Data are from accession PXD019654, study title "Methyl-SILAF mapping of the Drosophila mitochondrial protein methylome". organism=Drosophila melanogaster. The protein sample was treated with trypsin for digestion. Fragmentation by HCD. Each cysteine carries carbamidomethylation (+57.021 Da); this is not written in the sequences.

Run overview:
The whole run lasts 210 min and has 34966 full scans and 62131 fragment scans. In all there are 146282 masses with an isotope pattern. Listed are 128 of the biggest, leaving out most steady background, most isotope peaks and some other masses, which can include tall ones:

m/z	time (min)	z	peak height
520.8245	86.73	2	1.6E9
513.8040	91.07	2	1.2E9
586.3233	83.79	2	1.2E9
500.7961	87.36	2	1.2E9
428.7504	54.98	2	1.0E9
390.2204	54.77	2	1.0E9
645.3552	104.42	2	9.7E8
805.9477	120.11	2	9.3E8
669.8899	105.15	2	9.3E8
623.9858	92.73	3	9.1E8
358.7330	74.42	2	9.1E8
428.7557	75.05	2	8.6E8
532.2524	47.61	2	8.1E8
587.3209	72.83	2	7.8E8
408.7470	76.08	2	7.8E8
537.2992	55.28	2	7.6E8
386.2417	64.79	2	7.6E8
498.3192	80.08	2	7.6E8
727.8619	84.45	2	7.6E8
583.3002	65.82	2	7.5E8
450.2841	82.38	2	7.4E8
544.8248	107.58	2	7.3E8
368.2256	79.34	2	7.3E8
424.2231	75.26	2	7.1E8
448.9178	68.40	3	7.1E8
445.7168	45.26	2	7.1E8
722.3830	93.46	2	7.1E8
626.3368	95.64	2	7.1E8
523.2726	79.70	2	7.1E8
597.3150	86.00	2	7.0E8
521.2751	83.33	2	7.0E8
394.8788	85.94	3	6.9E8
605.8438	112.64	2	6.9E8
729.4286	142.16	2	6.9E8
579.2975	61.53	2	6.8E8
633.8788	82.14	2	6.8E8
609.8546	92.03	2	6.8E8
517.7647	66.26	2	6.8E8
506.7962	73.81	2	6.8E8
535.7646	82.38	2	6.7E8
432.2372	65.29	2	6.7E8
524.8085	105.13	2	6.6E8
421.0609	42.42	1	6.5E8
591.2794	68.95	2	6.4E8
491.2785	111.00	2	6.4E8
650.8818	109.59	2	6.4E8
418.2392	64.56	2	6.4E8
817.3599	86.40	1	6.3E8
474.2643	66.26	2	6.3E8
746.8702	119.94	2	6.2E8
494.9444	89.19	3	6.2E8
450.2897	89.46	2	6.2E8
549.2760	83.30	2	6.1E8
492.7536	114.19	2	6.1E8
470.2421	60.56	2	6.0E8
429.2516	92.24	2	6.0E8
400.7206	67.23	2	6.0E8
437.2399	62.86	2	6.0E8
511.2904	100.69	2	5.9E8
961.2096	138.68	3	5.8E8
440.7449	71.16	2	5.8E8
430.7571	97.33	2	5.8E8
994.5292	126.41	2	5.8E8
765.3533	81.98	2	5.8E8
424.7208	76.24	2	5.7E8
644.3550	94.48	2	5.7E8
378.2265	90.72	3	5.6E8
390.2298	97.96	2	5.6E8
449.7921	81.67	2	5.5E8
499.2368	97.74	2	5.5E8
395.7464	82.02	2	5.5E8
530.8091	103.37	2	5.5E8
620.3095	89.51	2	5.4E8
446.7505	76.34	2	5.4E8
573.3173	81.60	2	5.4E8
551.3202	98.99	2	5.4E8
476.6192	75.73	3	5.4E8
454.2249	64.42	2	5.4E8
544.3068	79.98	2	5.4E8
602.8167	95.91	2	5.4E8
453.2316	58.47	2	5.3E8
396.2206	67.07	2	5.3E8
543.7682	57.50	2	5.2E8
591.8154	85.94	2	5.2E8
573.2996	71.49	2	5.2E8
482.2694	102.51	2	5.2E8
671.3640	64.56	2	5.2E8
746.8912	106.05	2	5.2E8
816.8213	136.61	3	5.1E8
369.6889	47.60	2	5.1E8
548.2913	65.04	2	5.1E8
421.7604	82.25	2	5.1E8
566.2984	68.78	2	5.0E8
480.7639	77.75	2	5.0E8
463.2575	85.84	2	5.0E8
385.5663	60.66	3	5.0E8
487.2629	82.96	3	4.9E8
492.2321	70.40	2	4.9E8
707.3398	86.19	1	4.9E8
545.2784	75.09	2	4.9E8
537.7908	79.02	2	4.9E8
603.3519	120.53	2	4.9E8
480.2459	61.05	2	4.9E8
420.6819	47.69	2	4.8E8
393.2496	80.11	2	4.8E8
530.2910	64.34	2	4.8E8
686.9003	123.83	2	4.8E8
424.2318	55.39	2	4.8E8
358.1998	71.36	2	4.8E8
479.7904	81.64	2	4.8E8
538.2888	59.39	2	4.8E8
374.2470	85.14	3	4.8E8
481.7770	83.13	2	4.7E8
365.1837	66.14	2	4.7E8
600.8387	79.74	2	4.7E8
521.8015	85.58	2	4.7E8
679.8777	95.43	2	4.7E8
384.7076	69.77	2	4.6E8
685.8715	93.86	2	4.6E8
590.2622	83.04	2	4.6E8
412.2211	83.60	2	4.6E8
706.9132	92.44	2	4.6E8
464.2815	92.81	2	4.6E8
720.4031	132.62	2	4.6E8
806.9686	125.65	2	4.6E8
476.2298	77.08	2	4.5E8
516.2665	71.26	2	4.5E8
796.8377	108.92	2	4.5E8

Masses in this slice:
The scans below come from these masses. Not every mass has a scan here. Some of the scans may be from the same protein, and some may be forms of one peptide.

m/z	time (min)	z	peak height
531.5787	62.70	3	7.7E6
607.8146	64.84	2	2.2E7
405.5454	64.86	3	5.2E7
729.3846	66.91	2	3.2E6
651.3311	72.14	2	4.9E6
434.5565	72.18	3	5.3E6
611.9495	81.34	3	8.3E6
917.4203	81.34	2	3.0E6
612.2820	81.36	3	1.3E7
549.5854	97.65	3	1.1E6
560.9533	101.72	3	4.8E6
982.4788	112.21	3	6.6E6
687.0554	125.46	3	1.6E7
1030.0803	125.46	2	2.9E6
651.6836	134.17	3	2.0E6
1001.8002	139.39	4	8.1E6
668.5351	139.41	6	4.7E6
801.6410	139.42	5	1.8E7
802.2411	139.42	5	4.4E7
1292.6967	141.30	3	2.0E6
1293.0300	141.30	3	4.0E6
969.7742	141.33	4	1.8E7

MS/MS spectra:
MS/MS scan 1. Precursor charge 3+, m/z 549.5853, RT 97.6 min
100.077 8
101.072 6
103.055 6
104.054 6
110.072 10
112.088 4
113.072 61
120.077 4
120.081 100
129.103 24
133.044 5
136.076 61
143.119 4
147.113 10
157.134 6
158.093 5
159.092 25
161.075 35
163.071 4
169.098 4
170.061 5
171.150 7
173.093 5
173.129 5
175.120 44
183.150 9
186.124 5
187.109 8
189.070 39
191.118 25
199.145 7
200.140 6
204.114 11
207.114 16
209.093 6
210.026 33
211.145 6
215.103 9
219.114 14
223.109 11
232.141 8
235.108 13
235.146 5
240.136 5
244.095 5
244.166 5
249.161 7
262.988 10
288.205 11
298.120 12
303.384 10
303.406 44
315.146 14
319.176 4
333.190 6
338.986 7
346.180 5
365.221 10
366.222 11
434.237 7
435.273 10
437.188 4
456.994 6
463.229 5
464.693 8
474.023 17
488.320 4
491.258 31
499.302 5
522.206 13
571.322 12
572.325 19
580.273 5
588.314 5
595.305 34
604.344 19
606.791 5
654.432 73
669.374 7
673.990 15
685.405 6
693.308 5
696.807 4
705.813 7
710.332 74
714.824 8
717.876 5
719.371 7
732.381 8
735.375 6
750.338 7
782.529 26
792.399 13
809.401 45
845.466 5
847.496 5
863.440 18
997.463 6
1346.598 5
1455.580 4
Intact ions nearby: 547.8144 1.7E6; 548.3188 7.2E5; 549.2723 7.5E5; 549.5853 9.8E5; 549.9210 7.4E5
Potential peptides:
* FASEIAGVDDLGTTGR and a calcium ion in place of two protons (+37.947 Da), position not fixed by the fragments (leaning)
Source protein: NADH-ubiquinone oxidoreductase 75 kDa subunit, mitochondrial (ND-75, Q94511), if the peptide is right
Identified fragments: y1 175.120, y2 232.141, y3 333.190, y4 434.237, y5 491.258, y6 604.344, y7 719.371, y14^2+ 714.824, y15^2+ 750.338, b2 219.114, y1-17 158.093, y14-18^2+ 705.813, a2 191.118, immonium R-17 112.088, immonium F 120.081

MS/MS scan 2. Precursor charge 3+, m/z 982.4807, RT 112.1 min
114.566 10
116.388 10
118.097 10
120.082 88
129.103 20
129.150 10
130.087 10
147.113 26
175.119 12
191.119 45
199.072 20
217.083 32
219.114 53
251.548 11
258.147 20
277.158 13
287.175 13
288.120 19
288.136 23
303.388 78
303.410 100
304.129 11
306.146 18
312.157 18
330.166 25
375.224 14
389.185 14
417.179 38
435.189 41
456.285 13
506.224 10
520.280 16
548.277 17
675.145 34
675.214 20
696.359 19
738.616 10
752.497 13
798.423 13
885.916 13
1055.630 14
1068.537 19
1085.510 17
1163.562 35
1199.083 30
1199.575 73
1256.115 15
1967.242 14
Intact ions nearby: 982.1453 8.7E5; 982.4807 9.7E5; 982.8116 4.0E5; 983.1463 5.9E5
Potential peptides:
* FASEIAGVDDLGTTGRGNDMQIGTYVEK picked at isotope +1 (fairly confident)
Source protein: NADH-ubiquinone oxidoreductase 75 kDa subunit, mitochondrial (ND-75, Q94511)
Identified fragments: y1 147.113, y3 375.224, y6 696.359, y9 1068.537, y20^2+ 1085.510, y22^2+ 1163.562, y23^2+ 1199.083, b2 219.114, b3 306.146, b4 435.189, b5 548.277, y1-18 129.103, y1-17 130.087, y2-18 258.147, y4-18 520.280, b3-18 288.136, b4-18 417.179, a2 191.119, internal SE-18 199.072, internal SE 217.083, internal ASE 288.120, internal SEI-18 312.157, internal SEI 330.166, immonium F 120.082, y23^2+ isotope 1199.575

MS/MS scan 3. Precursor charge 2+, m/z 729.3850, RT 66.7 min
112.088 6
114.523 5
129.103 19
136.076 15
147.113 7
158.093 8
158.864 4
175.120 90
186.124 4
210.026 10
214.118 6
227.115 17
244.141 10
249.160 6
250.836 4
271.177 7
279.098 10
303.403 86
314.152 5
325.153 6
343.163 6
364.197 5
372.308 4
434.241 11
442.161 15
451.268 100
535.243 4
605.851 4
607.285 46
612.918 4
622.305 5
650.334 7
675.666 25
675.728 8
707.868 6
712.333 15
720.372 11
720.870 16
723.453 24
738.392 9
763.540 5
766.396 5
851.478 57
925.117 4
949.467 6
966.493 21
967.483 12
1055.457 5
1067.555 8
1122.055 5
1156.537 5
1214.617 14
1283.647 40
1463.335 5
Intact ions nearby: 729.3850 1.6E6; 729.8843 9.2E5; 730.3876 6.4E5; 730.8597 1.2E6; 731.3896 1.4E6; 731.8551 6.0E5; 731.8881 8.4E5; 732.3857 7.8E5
Potential peptides:
* SRFTDINYTGKR (confident)
Source protein: NADH-ubiquinone oxidoreductase 75 kDa subunit, mitochondrial (ND-75, Q94511)
Identified fragments: y1 175.120, y6 738.392, y7 851.478, y8 966.493, y9 1067.555, y10 1214.617, b2 244.141, b5 607.285, b6 720.372, b11 1283.647, y1-17 158.093, y8-17 949.467, b2-17 227.115, prec-17^2+ 720.870, internal GK 186.124, internal DIN 343.163, immonium R-17 112.088, immonium Y 136.076

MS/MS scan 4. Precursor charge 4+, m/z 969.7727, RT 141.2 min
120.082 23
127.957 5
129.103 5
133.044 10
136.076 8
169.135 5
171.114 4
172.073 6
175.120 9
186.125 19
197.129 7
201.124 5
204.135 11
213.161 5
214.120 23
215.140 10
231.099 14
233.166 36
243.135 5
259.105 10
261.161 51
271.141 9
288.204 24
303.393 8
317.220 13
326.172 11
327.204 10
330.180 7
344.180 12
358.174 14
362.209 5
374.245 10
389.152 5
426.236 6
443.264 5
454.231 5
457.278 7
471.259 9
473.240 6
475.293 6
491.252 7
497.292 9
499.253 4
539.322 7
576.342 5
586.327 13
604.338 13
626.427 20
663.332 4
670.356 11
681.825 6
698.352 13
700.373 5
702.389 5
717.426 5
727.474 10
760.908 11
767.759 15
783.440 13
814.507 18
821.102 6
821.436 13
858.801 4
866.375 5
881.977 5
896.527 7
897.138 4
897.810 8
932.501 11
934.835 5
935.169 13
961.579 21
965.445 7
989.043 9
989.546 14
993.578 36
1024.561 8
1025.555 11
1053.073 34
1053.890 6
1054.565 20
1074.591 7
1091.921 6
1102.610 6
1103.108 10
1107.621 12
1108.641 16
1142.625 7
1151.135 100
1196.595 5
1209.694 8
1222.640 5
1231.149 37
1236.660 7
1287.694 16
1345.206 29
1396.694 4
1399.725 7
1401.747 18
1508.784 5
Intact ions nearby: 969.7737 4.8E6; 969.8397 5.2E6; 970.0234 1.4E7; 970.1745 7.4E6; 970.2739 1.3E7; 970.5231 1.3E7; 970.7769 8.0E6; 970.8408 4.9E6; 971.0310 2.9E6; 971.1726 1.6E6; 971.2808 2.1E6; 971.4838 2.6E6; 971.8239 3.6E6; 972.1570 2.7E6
Potential peptides:
* LFLTELSGNVIDLCPVGALTNKPYSFVARPWEIR (confident)
Source protein: NADH-ubiquinone oxidoreductase 75 kDa subunit, mitochondrial (ND-75, Q94511)
Identified fragments: y1 175.120, y2 288.204, y12^2+ 760.908, y14^2+ 881.977, y15^2+ 932.501, y16^2+ 989.043, y17^2+ 1024.561, y18^2+ 1053.073, y18^3+ 702.389, y19^2+ 1102.610, y20^2+ 1151.135, y20^3+ 767.759, y21^2+ 1231.149, y21^3+ 821.102, y22^2+ 1287.694, y22^3+ 858.801, y23^2+ 1345.206, y23^3+ 897.138, y24^2+ 1401.747, y24^3+ 934.835, y28^3+ 1053.890, b2 261.161, b3 374.245, b4 475.293, b5 604.338, b6 717.426, b10 1074.591, b30^3+ 1091.921, y20-17^2+ 1142.625, y21-17^2+ 1222.640, b4-18 457.278, b5-18 586.327, a2 233.166, a5 576.342, internal PV-28 169.135, internal VA 171.114, internal GN 172.073, internal NV-28 186.125, internal PV 197.129, internal LS 201.124, internal VI 213.161, internal NV 214.120, internal LT 215.140, internal TE 231.099, internal EL 243.135, internal SGN 259.105, internal GNV 271.141, internal NVI 327.204, internal SGNV 358.174, internal FLT 362.209, internal DLC 389.152, internal FLTE 491.252, internal PVGALT 539.322, immonium F 120.082, immonium C(cam) 133.044, immonium Y 136.076, y21^3+ isotope 821.436, y24^3+ isotope 935.169, y16^2+ isotope 989.546, y19^2+ isotope 1103.108

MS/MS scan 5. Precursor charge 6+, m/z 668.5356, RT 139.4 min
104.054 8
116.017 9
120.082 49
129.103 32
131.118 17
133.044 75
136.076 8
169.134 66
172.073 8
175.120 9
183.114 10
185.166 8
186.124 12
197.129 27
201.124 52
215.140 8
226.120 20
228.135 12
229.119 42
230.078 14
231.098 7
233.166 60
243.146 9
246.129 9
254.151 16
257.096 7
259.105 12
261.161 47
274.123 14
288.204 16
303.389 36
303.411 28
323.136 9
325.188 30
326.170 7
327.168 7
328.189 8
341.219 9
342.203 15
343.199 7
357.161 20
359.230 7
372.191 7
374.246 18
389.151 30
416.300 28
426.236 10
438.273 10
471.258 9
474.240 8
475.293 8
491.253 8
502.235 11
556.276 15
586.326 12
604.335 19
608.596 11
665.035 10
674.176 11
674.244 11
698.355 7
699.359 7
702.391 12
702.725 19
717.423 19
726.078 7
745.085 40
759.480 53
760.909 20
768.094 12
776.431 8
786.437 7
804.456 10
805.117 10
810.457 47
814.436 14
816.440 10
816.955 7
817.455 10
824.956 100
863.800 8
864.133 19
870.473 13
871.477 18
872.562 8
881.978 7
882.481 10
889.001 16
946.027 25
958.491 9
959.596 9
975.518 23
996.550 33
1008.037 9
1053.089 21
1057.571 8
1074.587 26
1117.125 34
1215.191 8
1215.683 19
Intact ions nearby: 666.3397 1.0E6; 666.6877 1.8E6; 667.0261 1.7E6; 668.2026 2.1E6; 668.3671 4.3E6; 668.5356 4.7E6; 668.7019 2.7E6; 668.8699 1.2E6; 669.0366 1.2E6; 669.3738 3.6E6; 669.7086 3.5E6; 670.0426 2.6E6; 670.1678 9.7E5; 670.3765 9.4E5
Potential peptides:
* LFLTELSGNVIDLCPVGALTNKPYSFVARPWEIRK picked at isotope +2 (confident)
Source protein: NADH-ubiquinone oxidoreductase 75 kDa subunit, mitochondrial (ND-75, Q94511)
Identified fragments: y3 416.300, y12^2+ 776.431, y13^2+ 824.956, y14^2+ 889.001, y15^2+ 946.027, y16^2+ 996.550, y17^2+ 1053.089, y17^3+ 702.391, y18^3+ 726.078, y19^2+ 1117.125, y19^3+ 745.085, y21^2+ 1215.191, y21^3+ 810.457, y22^3+ 863.800, b2 261.161, b3 374.246, b4 475.293, b5 604.335, b6 717.423, b7 804.456, b9 975.518, b10 1074.587, y1-18 129.103, y13-17^2+ 816.440, b2-18 243.146, b5-18 586.326, b7-18 786.437, b9-17 958.491, b10-17 1057.571, a2 233.166, internal VGA 228.135, internal PVG 254.151, internal SGN 259.105, internal PVGA 325.188, internal VID 328.189, internal VGAL 341.219, internal IDL 342.203, internal GALT 343.199, internal CPV 357.161, internal LSGN 372.191, internal DLC 389.151, internal PVGAL 438.273, internal FLTE 491.253, internal IDLC 502.235, immonium F 120.082, immonium C(cam) 133.044, immonium Y 136.076, y17^3+ isotope 702.725, y22^3+ isotope 864.133, y21^2+ isotope 1215.683

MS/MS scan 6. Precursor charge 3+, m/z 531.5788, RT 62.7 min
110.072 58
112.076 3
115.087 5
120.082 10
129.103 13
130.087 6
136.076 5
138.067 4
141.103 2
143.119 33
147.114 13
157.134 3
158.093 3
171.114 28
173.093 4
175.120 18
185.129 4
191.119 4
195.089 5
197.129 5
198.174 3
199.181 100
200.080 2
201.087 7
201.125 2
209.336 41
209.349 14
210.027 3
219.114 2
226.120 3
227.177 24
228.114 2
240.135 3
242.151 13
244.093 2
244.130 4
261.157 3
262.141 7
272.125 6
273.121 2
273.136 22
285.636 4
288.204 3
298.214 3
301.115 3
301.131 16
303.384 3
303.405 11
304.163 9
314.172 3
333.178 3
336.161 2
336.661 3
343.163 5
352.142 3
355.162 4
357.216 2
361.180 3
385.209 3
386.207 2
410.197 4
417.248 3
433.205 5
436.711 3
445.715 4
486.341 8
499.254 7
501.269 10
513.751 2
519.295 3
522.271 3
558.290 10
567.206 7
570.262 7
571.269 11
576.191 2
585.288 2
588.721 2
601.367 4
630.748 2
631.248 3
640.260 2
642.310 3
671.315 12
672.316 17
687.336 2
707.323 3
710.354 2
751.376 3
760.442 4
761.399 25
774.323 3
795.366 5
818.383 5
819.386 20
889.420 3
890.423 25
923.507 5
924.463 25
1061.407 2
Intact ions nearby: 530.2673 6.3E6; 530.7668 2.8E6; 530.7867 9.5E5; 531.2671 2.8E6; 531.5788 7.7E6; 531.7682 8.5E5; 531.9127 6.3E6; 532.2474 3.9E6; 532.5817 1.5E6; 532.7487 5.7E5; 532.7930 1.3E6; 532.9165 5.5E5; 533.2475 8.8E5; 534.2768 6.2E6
Potential peptides: not identified

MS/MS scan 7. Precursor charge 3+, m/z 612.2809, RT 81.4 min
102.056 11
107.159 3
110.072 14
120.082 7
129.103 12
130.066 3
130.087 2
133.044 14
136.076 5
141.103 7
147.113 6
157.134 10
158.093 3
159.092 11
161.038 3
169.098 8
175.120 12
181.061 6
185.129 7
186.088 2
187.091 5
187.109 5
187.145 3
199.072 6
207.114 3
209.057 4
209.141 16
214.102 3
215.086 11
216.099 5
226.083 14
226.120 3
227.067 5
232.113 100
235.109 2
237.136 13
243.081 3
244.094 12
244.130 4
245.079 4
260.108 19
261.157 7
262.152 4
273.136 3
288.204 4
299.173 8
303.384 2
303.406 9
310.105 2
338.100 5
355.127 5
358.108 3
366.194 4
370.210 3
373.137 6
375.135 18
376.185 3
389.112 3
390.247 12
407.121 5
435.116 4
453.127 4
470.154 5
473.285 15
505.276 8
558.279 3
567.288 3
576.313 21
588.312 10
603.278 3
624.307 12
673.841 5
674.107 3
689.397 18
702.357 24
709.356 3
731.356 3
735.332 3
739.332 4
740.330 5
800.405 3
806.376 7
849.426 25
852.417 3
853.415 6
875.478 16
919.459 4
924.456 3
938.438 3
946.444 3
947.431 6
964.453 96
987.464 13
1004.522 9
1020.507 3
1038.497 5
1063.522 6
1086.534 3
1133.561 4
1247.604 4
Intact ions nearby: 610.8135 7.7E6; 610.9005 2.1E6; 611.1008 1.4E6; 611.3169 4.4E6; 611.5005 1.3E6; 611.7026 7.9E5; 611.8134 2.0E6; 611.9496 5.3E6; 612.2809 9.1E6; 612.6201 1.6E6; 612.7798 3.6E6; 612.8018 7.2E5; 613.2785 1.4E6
Potential peptides:
* ENEDVNEEWLADKSR picked at isotope +1 (confident)
Source protein: NADH-ubiquinone oxidoreductase 75 kDa subunit, mitochondrial (ND-75, Q94511)
Identified fragments: y1 175.120, y2 262.152, y3 390.247, y4 505.276, y5 576.313, y6 689.397, y7 875.478, y8 1004.522, y9 1133.561, y9^2+ 567.288, y10 1247.604, y10^2+ 624.307, y11^2+ 673.841, y12^2+ 731.356, b2 244.094, b3 373.137, y1-17 158.093, y9-18^2+ 558.279, b2-18 226.083, b2-17 227.067, b3-18 355.127, b4-18 470.154, a1 102.056, a2 216.099, immonium W 159.092

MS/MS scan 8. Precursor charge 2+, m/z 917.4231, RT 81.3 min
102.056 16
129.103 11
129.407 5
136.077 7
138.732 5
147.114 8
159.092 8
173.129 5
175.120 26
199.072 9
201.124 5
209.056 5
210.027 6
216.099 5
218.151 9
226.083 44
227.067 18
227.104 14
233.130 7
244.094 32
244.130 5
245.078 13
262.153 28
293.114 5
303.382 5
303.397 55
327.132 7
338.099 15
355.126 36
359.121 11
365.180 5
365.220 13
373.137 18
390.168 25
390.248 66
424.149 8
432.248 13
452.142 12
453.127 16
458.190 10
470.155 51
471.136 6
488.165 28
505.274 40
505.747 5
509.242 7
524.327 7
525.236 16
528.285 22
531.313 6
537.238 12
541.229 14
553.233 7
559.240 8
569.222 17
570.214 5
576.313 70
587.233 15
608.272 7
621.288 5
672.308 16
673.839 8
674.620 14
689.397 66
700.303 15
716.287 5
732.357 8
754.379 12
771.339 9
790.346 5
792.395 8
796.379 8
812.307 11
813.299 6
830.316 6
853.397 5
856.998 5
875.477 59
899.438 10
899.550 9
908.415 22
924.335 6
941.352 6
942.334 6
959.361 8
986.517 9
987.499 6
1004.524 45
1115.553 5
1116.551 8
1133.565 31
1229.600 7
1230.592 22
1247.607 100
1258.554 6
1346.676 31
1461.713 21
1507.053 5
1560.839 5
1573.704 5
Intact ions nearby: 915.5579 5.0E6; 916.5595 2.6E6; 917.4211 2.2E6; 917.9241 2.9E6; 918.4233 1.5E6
Potential peptides:
* ENEDVNEEWLADKSR (confident)
Source protein: NADH-ubiquinone oxidoreductase 75 kDa subunit, mitochondrial (ND-75, Q94511)
Identified fragments: y1 175.120, y2 262.153, y3 390.248, y4 505.274, y5 576.313, y6 689.397, y7 875.477, y8 1004.524, y9 1133.565, y10 1247.607, y11 1346.676, y11^2+ 673.839, y12 1461.713, b2 244.094, b3 373.137, b4 488.165, b5 587.233, b7 830.316, b8 959.361, y8-18 986.517, y8-17 987.499, y9-18 1115.553, y10-18 1229.600, b2-18 226.083, b2-17 227.067, b3-18 355.126, b4-18 470.155, b4-17 471.136, b5-18 569.222, b7-18 812.307, b7-17 813.299, b8-18 941.352, b8-17 942.334, a1 102.056, a2 216.099, a5 559.240, prec-18^2+ 908.415, internal DK 244.130, internal ED 245.078, internal NED 359.121, internal NEDV 458.190, immonium W 159.092

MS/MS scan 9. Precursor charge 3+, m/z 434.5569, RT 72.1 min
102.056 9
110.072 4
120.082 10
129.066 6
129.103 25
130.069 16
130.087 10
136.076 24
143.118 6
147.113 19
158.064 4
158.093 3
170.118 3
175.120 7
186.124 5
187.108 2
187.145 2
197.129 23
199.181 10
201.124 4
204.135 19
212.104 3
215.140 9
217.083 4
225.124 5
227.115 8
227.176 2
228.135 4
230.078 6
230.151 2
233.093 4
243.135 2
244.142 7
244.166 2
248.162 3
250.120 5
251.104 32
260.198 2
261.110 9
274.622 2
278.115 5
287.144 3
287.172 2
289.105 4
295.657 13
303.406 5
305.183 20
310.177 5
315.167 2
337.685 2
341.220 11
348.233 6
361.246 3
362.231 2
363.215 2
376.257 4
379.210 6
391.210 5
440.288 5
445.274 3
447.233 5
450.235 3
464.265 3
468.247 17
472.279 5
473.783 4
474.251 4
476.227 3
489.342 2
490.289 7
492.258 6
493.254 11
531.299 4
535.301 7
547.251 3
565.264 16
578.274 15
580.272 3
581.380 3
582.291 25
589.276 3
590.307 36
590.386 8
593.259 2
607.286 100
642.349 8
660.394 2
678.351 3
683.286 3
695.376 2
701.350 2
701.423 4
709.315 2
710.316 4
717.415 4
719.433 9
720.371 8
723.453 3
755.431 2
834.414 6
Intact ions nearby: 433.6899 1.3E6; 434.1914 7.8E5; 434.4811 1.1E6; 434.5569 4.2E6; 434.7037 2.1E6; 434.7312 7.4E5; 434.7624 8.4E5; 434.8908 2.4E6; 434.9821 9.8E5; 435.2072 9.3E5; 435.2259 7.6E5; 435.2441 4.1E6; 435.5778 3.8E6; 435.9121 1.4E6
Against scan 3, the neutral mass is about 156.11 Da lighter. The peaks in common include scan 3's b2, b5 and b6. Shifted by that mass: scan 3's y6 to 582.291 (y5 here), y7 to 695.376 (y6 here).
Potential peptides:
* SRFTDINYTGK (confident)
Source protein: NADH-ubiquinone oxidoreductase 75 kDa subunit, mitochondrial (ND-75, Q94511)
Identified fragments: y1 147.113, y2 204.135, y3 305.183, y4 468.247, y5 582.291, y6 695.376, b2 244.142, b3 391.210, b4 492.258, b5 607.286, b6 720.371, b7 834.414, b10^2+ 578.274, y1-18 129.103, y1-17 130.087, y2-18 186.124, y2-17 187.108, y3-18 287.172, y4-18 450.235, y5-17 565.264, y6-17 678.351, b2-17 227.115, b4-18 474.251, b5-18 589.276, a3 363.215, a4 464.265, internal TD 217.083, internal IN 228.135, internal NY-28 250.120, internal NY 278.115, immonium F 120.082, immonium Y 136.076
Looks chimeric with: EIDGGLETIKTK [z=3] - b2 243.135, y2 248.162, y3 376.257, y4 489.342, y5 590.386, y6 719.433

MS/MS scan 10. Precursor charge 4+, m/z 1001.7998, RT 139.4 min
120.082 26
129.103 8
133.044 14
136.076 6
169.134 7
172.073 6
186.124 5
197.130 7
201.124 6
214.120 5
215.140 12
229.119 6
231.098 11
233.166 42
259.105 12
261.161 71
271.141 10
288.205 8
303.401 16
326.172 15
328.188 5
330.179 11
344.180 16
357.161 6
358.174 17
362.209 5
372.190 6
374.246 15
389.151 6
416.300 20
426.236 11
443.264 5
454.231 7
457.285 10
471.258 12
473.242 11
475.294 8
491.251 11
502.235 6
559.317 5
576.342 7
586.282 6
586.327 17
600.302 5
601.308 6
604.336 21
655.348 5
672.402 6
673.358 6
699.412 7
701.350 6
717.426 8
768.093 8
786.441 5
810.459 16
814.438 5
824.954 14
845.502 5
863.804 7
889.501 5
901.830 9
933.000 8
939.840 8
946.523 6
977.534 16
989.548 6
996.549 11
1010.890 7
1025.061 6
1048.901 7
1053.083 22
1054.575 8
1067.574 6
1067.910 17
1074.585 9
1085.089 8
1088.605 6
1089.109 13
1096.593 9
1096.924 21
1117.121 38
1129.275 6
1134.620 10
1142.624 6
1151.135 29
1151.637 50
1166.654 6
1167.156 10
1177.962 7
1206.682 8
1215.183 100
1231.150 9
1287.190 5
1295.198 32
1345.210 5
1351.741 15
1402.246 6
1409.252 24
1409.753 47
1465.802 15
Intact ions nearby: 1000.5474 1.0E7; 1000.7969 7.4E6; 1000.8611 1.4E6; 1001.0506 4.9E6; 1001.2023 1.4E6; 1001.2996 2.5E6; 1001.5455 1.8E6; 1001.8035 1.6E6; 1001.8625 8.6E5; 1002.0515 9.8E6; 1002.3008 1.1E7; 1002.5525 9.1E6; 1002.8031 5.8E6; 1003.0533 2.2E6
Against scan 4, the neutral mass is about 128.11 Da heavier. Shared peaks include that scan's b2, b3, b4, b5, b6 and b10. Moved by the same mass, divided by the ion's charge: that scan's y12^2+ to 824.954 (y13^2+ here), y15^2+ to 996.549 (y16^2+ here), y16^2+ to 1053.083 (y17^2+ here), y17^2+ to 1088.605 (y18^2+ here), y18^2+ to 1117.121 (y19^2+ here).
Potential peptides:
* LFLTELSGNVIDLCPVGALTNKPYSFVARPWEIRK (confident)
Source protein: NADH-ubiquinone oxidoreductase 75 kDa subunit, mitochondrial (ND-75, Q94511)
Identified fragments: y3 416.300, y13^2+ 824.954, y16^2+ 996.549, y17^2+ 1053.083, y18^2+ 1088.605, y19^2+ 1117.121, y20^2+ 1166.654, y21^2+ 1215.183, y21^3+ 810.459, y22^2+ 1295.198, y22^3+ 863.804, y23^2+ 1351.741, y24^2+ 1409.252, y24^3+ 939.840, y25^2+ 1465.802, y25^3+ 977.534, y28^3+ 1067.574, y29^3+ 1096.593, b2 261.161, b3 374.246, b4 475.294, b5 604.336, b6 717.426, b10 1074.585, y1-18 129.103, b4-18 457.285, b5-18 586.327, b6-18 699.412, b7-18 786.441, a2 233.166, a5 576.342, internal PV-28 169.134, internal GN 172.073, internal NV-28 186.124, internal PV 197.130, internal LS 201.124, internal NV 214.120, internal LT 215.140, internal ID 229.119, internal TE 231.098, internal SGN 259.105, internal GNV 271.141, internal VID 328.188, internal CPV 357.161, internal SGNV 358.174, internal FLT 362.209, internal LSGN 372.190, internal DLC 389.151, internal FLTE 491.251, internal IDLC 502.235, immonium F 120.082, immonium C(cam) 133.044, immonium Y 136.076, y28^3+ isotope 1067.910, y18^2+ isotope 1089.109, y29^3+ isotope 1096.924, y20^2+ isotope 1167.156, y24^2+ isotope 1409.753

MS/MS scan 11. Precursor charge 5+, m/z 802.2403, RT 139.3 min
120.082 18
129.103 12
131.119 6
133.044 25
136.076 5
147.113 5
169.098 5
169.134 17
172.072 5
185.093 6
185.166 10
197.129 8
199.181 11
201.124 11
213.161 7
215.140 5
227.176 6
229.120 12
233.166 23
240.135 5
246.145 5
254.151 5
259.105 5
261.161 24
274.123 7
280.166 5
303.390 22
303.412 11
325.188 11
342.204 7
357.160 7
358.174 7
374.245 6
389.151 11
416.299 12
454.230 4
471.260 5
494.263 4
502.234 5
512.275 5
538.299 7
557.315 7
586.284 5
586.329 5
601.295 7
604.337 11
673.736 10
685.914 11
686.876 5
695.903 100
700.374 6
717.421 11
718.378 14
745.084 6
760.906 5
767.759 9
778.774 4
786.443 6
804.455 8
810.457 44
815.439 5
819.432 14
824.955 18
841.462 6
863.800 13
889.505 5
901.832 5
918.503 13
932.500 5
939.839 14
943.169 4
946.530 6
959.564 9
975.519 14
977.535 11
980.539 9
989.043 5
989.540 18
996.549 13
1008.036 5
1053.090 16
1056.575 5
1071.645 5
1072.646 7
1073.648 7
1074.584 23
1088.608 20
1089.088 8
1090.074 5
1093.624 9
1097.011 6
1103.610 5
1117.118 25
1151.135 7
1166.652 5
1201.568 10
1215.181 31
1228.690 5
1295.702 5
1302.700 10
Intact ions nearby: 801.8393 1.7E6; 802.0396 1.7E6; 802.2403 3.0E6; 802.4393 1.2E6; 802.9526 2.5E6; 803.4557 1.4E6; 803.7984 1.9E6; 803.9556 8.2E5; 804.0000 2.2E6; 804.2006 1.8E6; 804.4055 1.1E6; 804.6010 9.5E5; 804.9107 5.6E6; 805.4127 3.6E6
Potential peptides:
* LFLTELSGNVIDLCPVGALTNKPYSFVARPWEIRK picked at isotope +3 (confident)
Source protein: NADH-ubiquinone oxidoreductase 75 kDa subunit, mitochondrial (ND-75, Q94511)
Identified fragments: y1 147.113, y3 416.299, y13^2+ 824.955, y16^2+ 996.549, y17^2+ 1053.090, y18^2+ 1088.608, y19^2+ 1117.118, y19^3+ 745.084, y20^2+ 1166.652, y21^2+ 1215.181, y21^3+ 810.457, y22^3+ 863.800, y24^3+ 939.839, y25^3+ 977.535, b2 261.161, b3 374.245, b5 604.337, b6 717.421, b7 804.455, b9 975.519, b10 1074.584, b12 1302.700, y1-18 129.103, b5-18 586.329, b7-18 786.443, b10-18 1056.575, a2 233.166, internal PVG 254.151, internal SGN 259.105, internal PVGA 325.188, internal IDL 342.204, internal CPV 357.160, internal SGNV 358.174, internal DLC 389.151, internal IDLC 502.234, immonium F 120.082, immonium C(cam) 133.044, immonium Y 136.076

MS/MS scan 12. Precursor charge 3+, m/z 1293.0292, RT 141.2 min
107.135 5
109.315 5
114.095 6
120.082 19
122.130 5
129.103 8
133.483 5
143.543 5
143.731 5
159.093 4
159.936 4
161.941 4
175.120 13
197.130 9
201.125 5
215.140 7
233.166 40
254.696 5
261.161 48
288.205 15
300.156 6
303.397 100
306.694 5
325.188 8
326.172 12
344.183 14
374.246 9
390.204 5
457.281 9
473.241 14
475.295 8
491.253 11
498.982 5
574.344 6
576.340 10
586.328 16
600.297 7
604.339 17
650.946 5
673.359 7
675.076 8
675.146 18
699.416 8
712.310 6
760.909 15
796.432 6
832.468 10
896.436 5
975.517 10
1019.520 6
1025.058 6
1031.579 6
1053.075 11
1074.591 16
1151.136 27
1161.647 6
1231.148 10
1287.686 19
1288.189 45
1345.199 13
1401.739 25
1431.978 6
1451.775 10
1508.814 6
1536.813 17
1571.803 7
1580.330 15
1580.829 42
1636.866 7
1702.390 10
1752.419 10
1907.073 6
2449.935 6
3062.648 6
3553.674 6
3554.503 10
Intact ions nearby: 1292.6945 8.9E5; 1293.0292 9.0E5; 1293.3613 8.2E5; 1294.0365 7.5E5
Potential peptides:
* LFLTELSGNVIDLCPVGALTNKPYSFVARPWEIR picked at isotope +1 (fairly confident)
Source protein: NADH-ubiquinone oxidoreductase 75 kDa subunit, mitochondrial (ND-75, Q94511)
Identified fragments: y1 175.120, y2 288.205, y12^2+ 760.909, y18^2+ 1053.075, y20^2+ 1151.136, y21^2+ 1231.148, y22^2+ 1287.686, y23^2+ 1345.199, y24^2+ 1401.739, y27^2+ 1536.813, y28^2+ 1580.330, y29^2+ 1636.866, b2 261.161, b3 374.246, b4 475.295, b5 604.339, b9 975.517, b10 1074.591, y28-17^2+ 1571.803, b4-18 457.281, b5-18 586.328, b6-18 699.416, a2 233.166, a5 576.340, internal PV 197.130, internal LS 201.125, internal LT 215.140, internal PVGA 325.188, internal LTE-18 326.172, internal LTE 344.183, internal FLTE 491.253, immonium F 120.082, immonium W 159.093, y22^2+ isotope 1288.189, y28^2+ isotope 1580.829

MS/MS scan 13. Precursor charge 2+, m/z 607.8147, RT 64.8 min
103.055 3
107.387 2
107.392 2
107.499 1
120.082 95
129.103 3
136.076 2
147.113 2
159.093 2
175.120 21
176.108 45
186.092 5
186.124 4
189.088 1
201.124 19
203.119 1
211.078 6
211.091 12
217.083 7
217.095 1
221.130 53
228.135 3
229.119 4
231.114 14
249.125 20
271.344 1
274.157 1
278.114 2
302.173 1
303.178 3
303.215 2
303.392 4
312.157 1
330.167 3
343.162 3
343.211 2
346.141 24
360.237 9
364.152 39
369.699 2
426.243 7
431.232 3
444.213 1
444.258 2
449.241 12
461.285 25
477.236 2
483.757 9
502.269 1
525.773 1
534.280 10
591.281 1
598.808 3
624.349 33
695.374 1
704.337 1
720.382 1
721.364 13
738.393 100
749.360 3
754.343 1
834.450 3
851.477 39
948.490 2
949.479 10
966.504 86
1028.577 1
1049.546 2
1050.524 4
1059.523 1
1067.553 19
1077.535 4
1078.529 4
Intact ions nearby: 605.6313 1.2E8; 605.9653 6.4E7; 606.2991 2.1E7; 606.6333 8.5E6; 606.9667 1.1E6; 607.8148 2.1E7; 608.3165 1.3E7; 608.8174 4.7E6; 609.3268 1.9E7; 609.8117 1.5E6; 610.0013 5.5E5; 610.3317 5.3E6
Relative to scan 3, this peptide measures about 243.14 Da lighter. Shared peaks include that scan's y1, y6, y7, y8 and y9. Moved by the same mass: scan 3's b5 to 364.152 (b3 here), b6 to 477.236 (b4 here).
Potential peptides:
* FTDINYTGKR (confident)
Source protein: NADH-ubiquinone oxidoreductase 75 kDa subunit, mitochondrial (ND-75, Q94511)
Identified fragments: y1 175.120, y2 303.215, y3 360.237, y4 461.285, y5 624.349, y6 738.393, y6^2+ 369.699, y7 851.477, y7^2+ 426.243, y8 966.504, y8^2+ 483.757, y9 1067.553, y9^2+ 534.280, b2 249.125, b3 364.152, b4 477.236, b5 591.281, b6 754.343, y3-17 343.211, y4-17 444.258, y6-18 720.382, y6-17 721.364, y7-17 834.450, y8-18 948.490, y8-17 949.479, y9-18 1049.546, y9-17 1050.524, b2-18 231.114, b3-18 346.141, a2 221.130, a4 449.241, prec-18^2+ 598.808, internal GK 186.124, internal TD-28 189.088, internal DI-28 201.124, internal TD 217.083, internal IN 228.135, internal DI 229.119, internal NY 278.114, internal TDI-18 312.157, internal TDI 330.167, internal DIN 343.162, internal TDIN 444.213, immonium F 120.082, immonium Y 136.076

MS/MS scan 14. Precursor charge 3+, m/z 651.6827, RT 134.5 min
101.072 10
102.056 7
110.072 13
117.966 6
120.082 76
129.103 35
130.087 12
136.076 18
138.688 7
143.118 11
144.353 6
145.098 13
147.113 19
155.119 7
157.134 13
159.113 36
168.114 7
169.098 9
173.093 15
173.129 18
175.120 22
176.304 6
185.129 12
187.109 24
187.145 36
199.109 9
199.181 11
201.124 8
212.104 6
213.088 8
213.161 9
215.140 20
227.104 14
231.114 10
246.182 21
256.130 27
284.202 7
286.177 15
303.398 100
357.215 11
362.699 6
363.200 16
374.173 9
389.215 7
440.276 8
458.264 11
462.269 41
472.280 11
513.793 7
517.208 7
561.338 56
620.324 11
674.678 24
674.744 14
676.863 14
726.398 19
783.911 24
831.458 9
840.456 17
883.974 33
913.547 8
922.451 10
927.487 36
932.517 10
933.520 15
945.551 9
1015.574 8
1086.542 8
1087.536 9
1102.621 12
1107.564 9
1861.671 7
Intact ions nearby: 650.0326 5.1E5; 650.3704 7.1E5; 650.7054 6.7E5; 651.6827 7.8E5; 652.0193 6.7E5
Potential peptides:
* VSSIDVLDAVGSNIVVSTR and a sodium ion in place of a proton (+21.982 Da), position not fixed by the fragments (fairly confident)
Source protein: NADH-ubiquinone oxidoreductase 75 kDa subunit, mitochondrial (ND-75, Q94511)
Identified fragments: y1 175.120, y3 363.200, y4 462.269, y5 561.338, y9 932.517, y11 1102.621, y12^2+ 620.324, y13^2+ 676.863, y14^2+ 726.398, y15^2+ 783.911, y16^2+ 840.456, y17^2+ 883.974, y18^2+ 927.487, b2 187.109, b9 922.451, b2-18 169.098, b3-18 256.130, a2 159.113, internal VVS 286.177

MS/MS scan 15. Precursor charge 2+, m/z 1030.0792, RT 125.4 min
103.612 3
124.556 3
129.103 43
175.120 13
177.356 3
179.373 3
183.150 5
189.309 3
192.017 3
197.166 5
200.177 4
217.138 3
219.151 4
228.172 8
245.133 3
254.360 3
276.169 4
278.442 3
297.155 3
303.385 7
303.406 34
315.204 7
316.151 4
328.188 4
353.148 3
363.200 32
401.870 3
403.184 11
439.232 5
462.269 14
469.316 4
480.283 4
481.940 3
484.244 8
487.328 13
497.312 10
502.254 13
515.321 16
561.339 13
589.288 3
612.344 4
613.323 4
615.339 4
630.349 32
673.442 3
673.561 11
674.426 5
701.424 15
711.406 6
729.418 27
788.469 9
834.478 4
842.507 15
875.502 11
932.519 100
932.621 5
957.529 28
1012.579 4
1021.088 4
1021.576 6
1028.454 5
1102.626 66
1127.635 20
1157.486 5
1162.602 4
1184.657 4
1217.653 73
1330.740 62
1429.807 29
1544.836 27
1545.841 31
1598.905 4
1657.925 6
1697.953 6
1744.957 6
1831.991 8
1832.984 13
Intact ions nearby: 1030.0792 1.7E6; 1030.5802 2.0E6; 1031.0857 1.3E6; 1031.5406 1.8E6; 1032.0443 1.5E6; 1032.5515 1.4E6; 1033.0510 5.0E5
Relative to scan 14, the neutral mass is about 106.12 Da heavier. Recurring here: scan 14's y1, y3, y4, y5, y9 and y11.
Potential peptides:
* KVSSIDVLDAVGSNIVVSTR (confident)
Source protein: NADH-ubiquinone oxidoreductase 75 kDa subunit, mitochondrial (ND-75, Q94511)
Identified fragments: y1 175.120, y2 276.169, y3 363.200, y4 462.269, y5 561.339, y6 674.426, y7 788.469, y8 875.502, y9 932.519, y11 1102.626, y12 1217.653, y13 1330.740, y14 1429.807, y15 1544.836, y16 1657.925, y17 1744.957, y18 1831.991, b2 228.172, b3 315.204, b5 515.321, b6 630.349, b7 729.418, b8 842.507, b9 957.529, b11 1127.635, b12 1184.657, b5-18 497.312, b6-18 612.344, b6-17 613.323, b7-18 711.406, a2 200.177, a5 487.328, a7 701.424, internal SID 316.151, internal IDV 328.188, internal SSID 403.184, y15 isotope 1545.841, y18 isotope 1832.984

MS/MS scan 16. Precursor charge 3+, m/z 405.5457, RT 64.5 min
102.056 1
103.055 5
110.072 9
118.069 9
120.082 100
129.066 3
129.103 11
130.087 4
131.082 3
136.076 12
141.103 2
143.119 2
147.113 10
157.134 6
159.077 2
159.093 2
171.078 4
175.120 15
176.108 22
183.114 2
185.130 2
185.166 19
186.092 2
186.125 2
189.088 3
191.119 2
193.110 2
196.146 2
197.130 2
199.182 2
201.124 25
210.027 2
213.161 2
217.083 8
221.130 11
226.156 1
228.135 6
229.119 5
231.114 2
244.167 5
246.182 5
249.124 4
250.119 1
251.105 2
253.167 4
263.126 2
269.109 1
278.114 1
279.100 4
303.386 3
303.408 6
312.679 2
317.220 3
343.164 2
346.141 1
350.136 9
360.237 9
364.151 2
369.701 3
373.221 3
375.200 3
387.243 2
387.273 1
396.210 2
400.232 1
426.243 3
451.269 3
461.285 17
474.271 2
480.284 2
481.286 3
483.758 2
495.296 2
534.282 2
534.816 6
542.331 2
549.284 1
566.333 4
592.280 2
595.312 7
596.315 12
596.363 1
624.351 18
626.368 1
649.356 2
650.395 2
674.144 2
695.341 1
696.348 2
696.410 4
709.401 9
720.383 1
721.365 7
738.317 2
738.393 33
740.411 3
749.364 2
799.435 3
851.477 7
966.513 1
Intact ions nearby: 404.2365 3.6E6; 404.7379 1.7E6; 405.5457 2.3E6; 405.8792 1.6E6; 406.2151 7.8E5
Same neutral mass as scan 13, in a different charge state and at about the same time. The peaks in common include that scan's y5, y6, y6^2+, y7, y7^2+, y8, y8^2+ and y9^2+.
Potential peptides:
* FTDINYTGKR (confident)
Source protein: NADH-ubiquinone oxidoreductase 75 kDa subunit, mitochondrial (ND-75, Q94511)
Identified fragments: y1 175.120, y3 360.237, y4 461.285, y5 624.351, y5^2+ 312.679, y6 738.393, y6^2+ 369.701, y7 851.477, y7^2+ 426.243, y8 966.513, y8^2+ 483.758, y9^2+ 534.282, b2 249.124, b3 364.151, y6-18 720.383, y6-17 721.365, b2-18 231.114, b3-18 346.141, a2 221.130, internal TG-28 131.082, internal TG 159.077, internal GK 186.125, internal TD-28 189.088, internal DI-28 201.124, internal TD 217.083, internal IN 228.135, internal DI 229.119, internal NY-28 250.119, internal NY 278.114, internal DIN 343.164, immonium F 120.082, immonium Y 136.076

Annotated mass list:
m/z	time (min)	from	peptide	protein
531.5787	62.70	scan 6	unlabelled	-
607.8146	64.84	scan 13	FTDINYTGKR	ND-75
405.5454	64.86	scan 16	FTDINYTGKR	ND-75
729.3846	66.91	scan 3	SRFTDINYTGKR	ND-75
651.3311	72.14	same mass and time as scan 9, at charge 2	SRFTDINYTGK	ND-75
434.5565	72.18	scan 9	SRFTDINYTGK	ND-75
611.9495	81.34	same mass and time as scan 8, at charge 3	ENEDVNEEWLADKSR	ND-75
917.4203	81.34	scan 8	ENEDVNEEWLADKSR	ND-75
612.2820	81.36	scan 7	ENEDVNEEWLADKSR picked at isotope +1	ND-75
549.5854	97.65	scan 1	FASEIAGVDDLGTTGR and a calcium ion in place of two protons (+37.947 Da), position not fixed by the fragments (uncertain)	ND-75, if the peptide is right
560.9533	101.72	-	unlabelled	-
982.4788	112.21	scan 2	FASEIAGVDDLGTTGRGNDMQIGTYVEK picked at isotope +1	ND-75
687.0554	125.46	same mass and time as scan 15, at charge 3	KVSSIDVLDAVGSNIVVSTR	ND-75
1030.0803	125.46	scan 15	KVSSIDVLDAVGSNIVVSTR	ND-75
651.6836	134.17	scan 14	VSSIDVLDAVGSNIVVSTR plus a sodium ion in place of a proton (+21.982 Da), site not determined	ND-75
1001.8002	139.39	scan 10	LFLTELSGNVIDLCPVGALTNKPYSFVARPWEIRK	ND-75
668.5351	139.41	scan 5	LFLTELSGNVIDLCPVGALTNKPYSFVARPWEIRK picked at isotope +2	ND-75
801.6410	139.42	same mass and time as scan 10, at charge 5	LFLTELSGNVIDLCPVGALTNKPYSFVARPWEIRK	ND-75
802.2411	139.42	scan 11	LFLTELSGNVIDLCPVGALTNKPYSFVARPWEIRK picked at isotope +3	ND-75
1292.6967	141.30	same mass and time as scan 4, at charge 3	LFLTELSGNVIDLCPVGALTNKPYSFVARPWEIR	ND-75
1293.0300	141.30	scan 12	LFLTELSGNVIDLCPVGALTNKPYSFVARPWEIR picked at isotope +1	ND-75
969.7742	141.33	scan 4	LFLTELSGNVIDLCPVGALTNKPYSFVARPWEIR	ND-75

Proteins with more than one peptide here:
- Scans 2, 3, 4, 5, 7, 8, 9, 10, 11, 12, 13, 14, 15 and 16: 9 peptides of NADH-ubiquinone oxidoreductase 75 kDa subunit, mitochondrial (ND-75, Q94511). These scans cover residues 161-172, 199-280 and 291-305 of its 731 residues. Scan 1 may belong here too.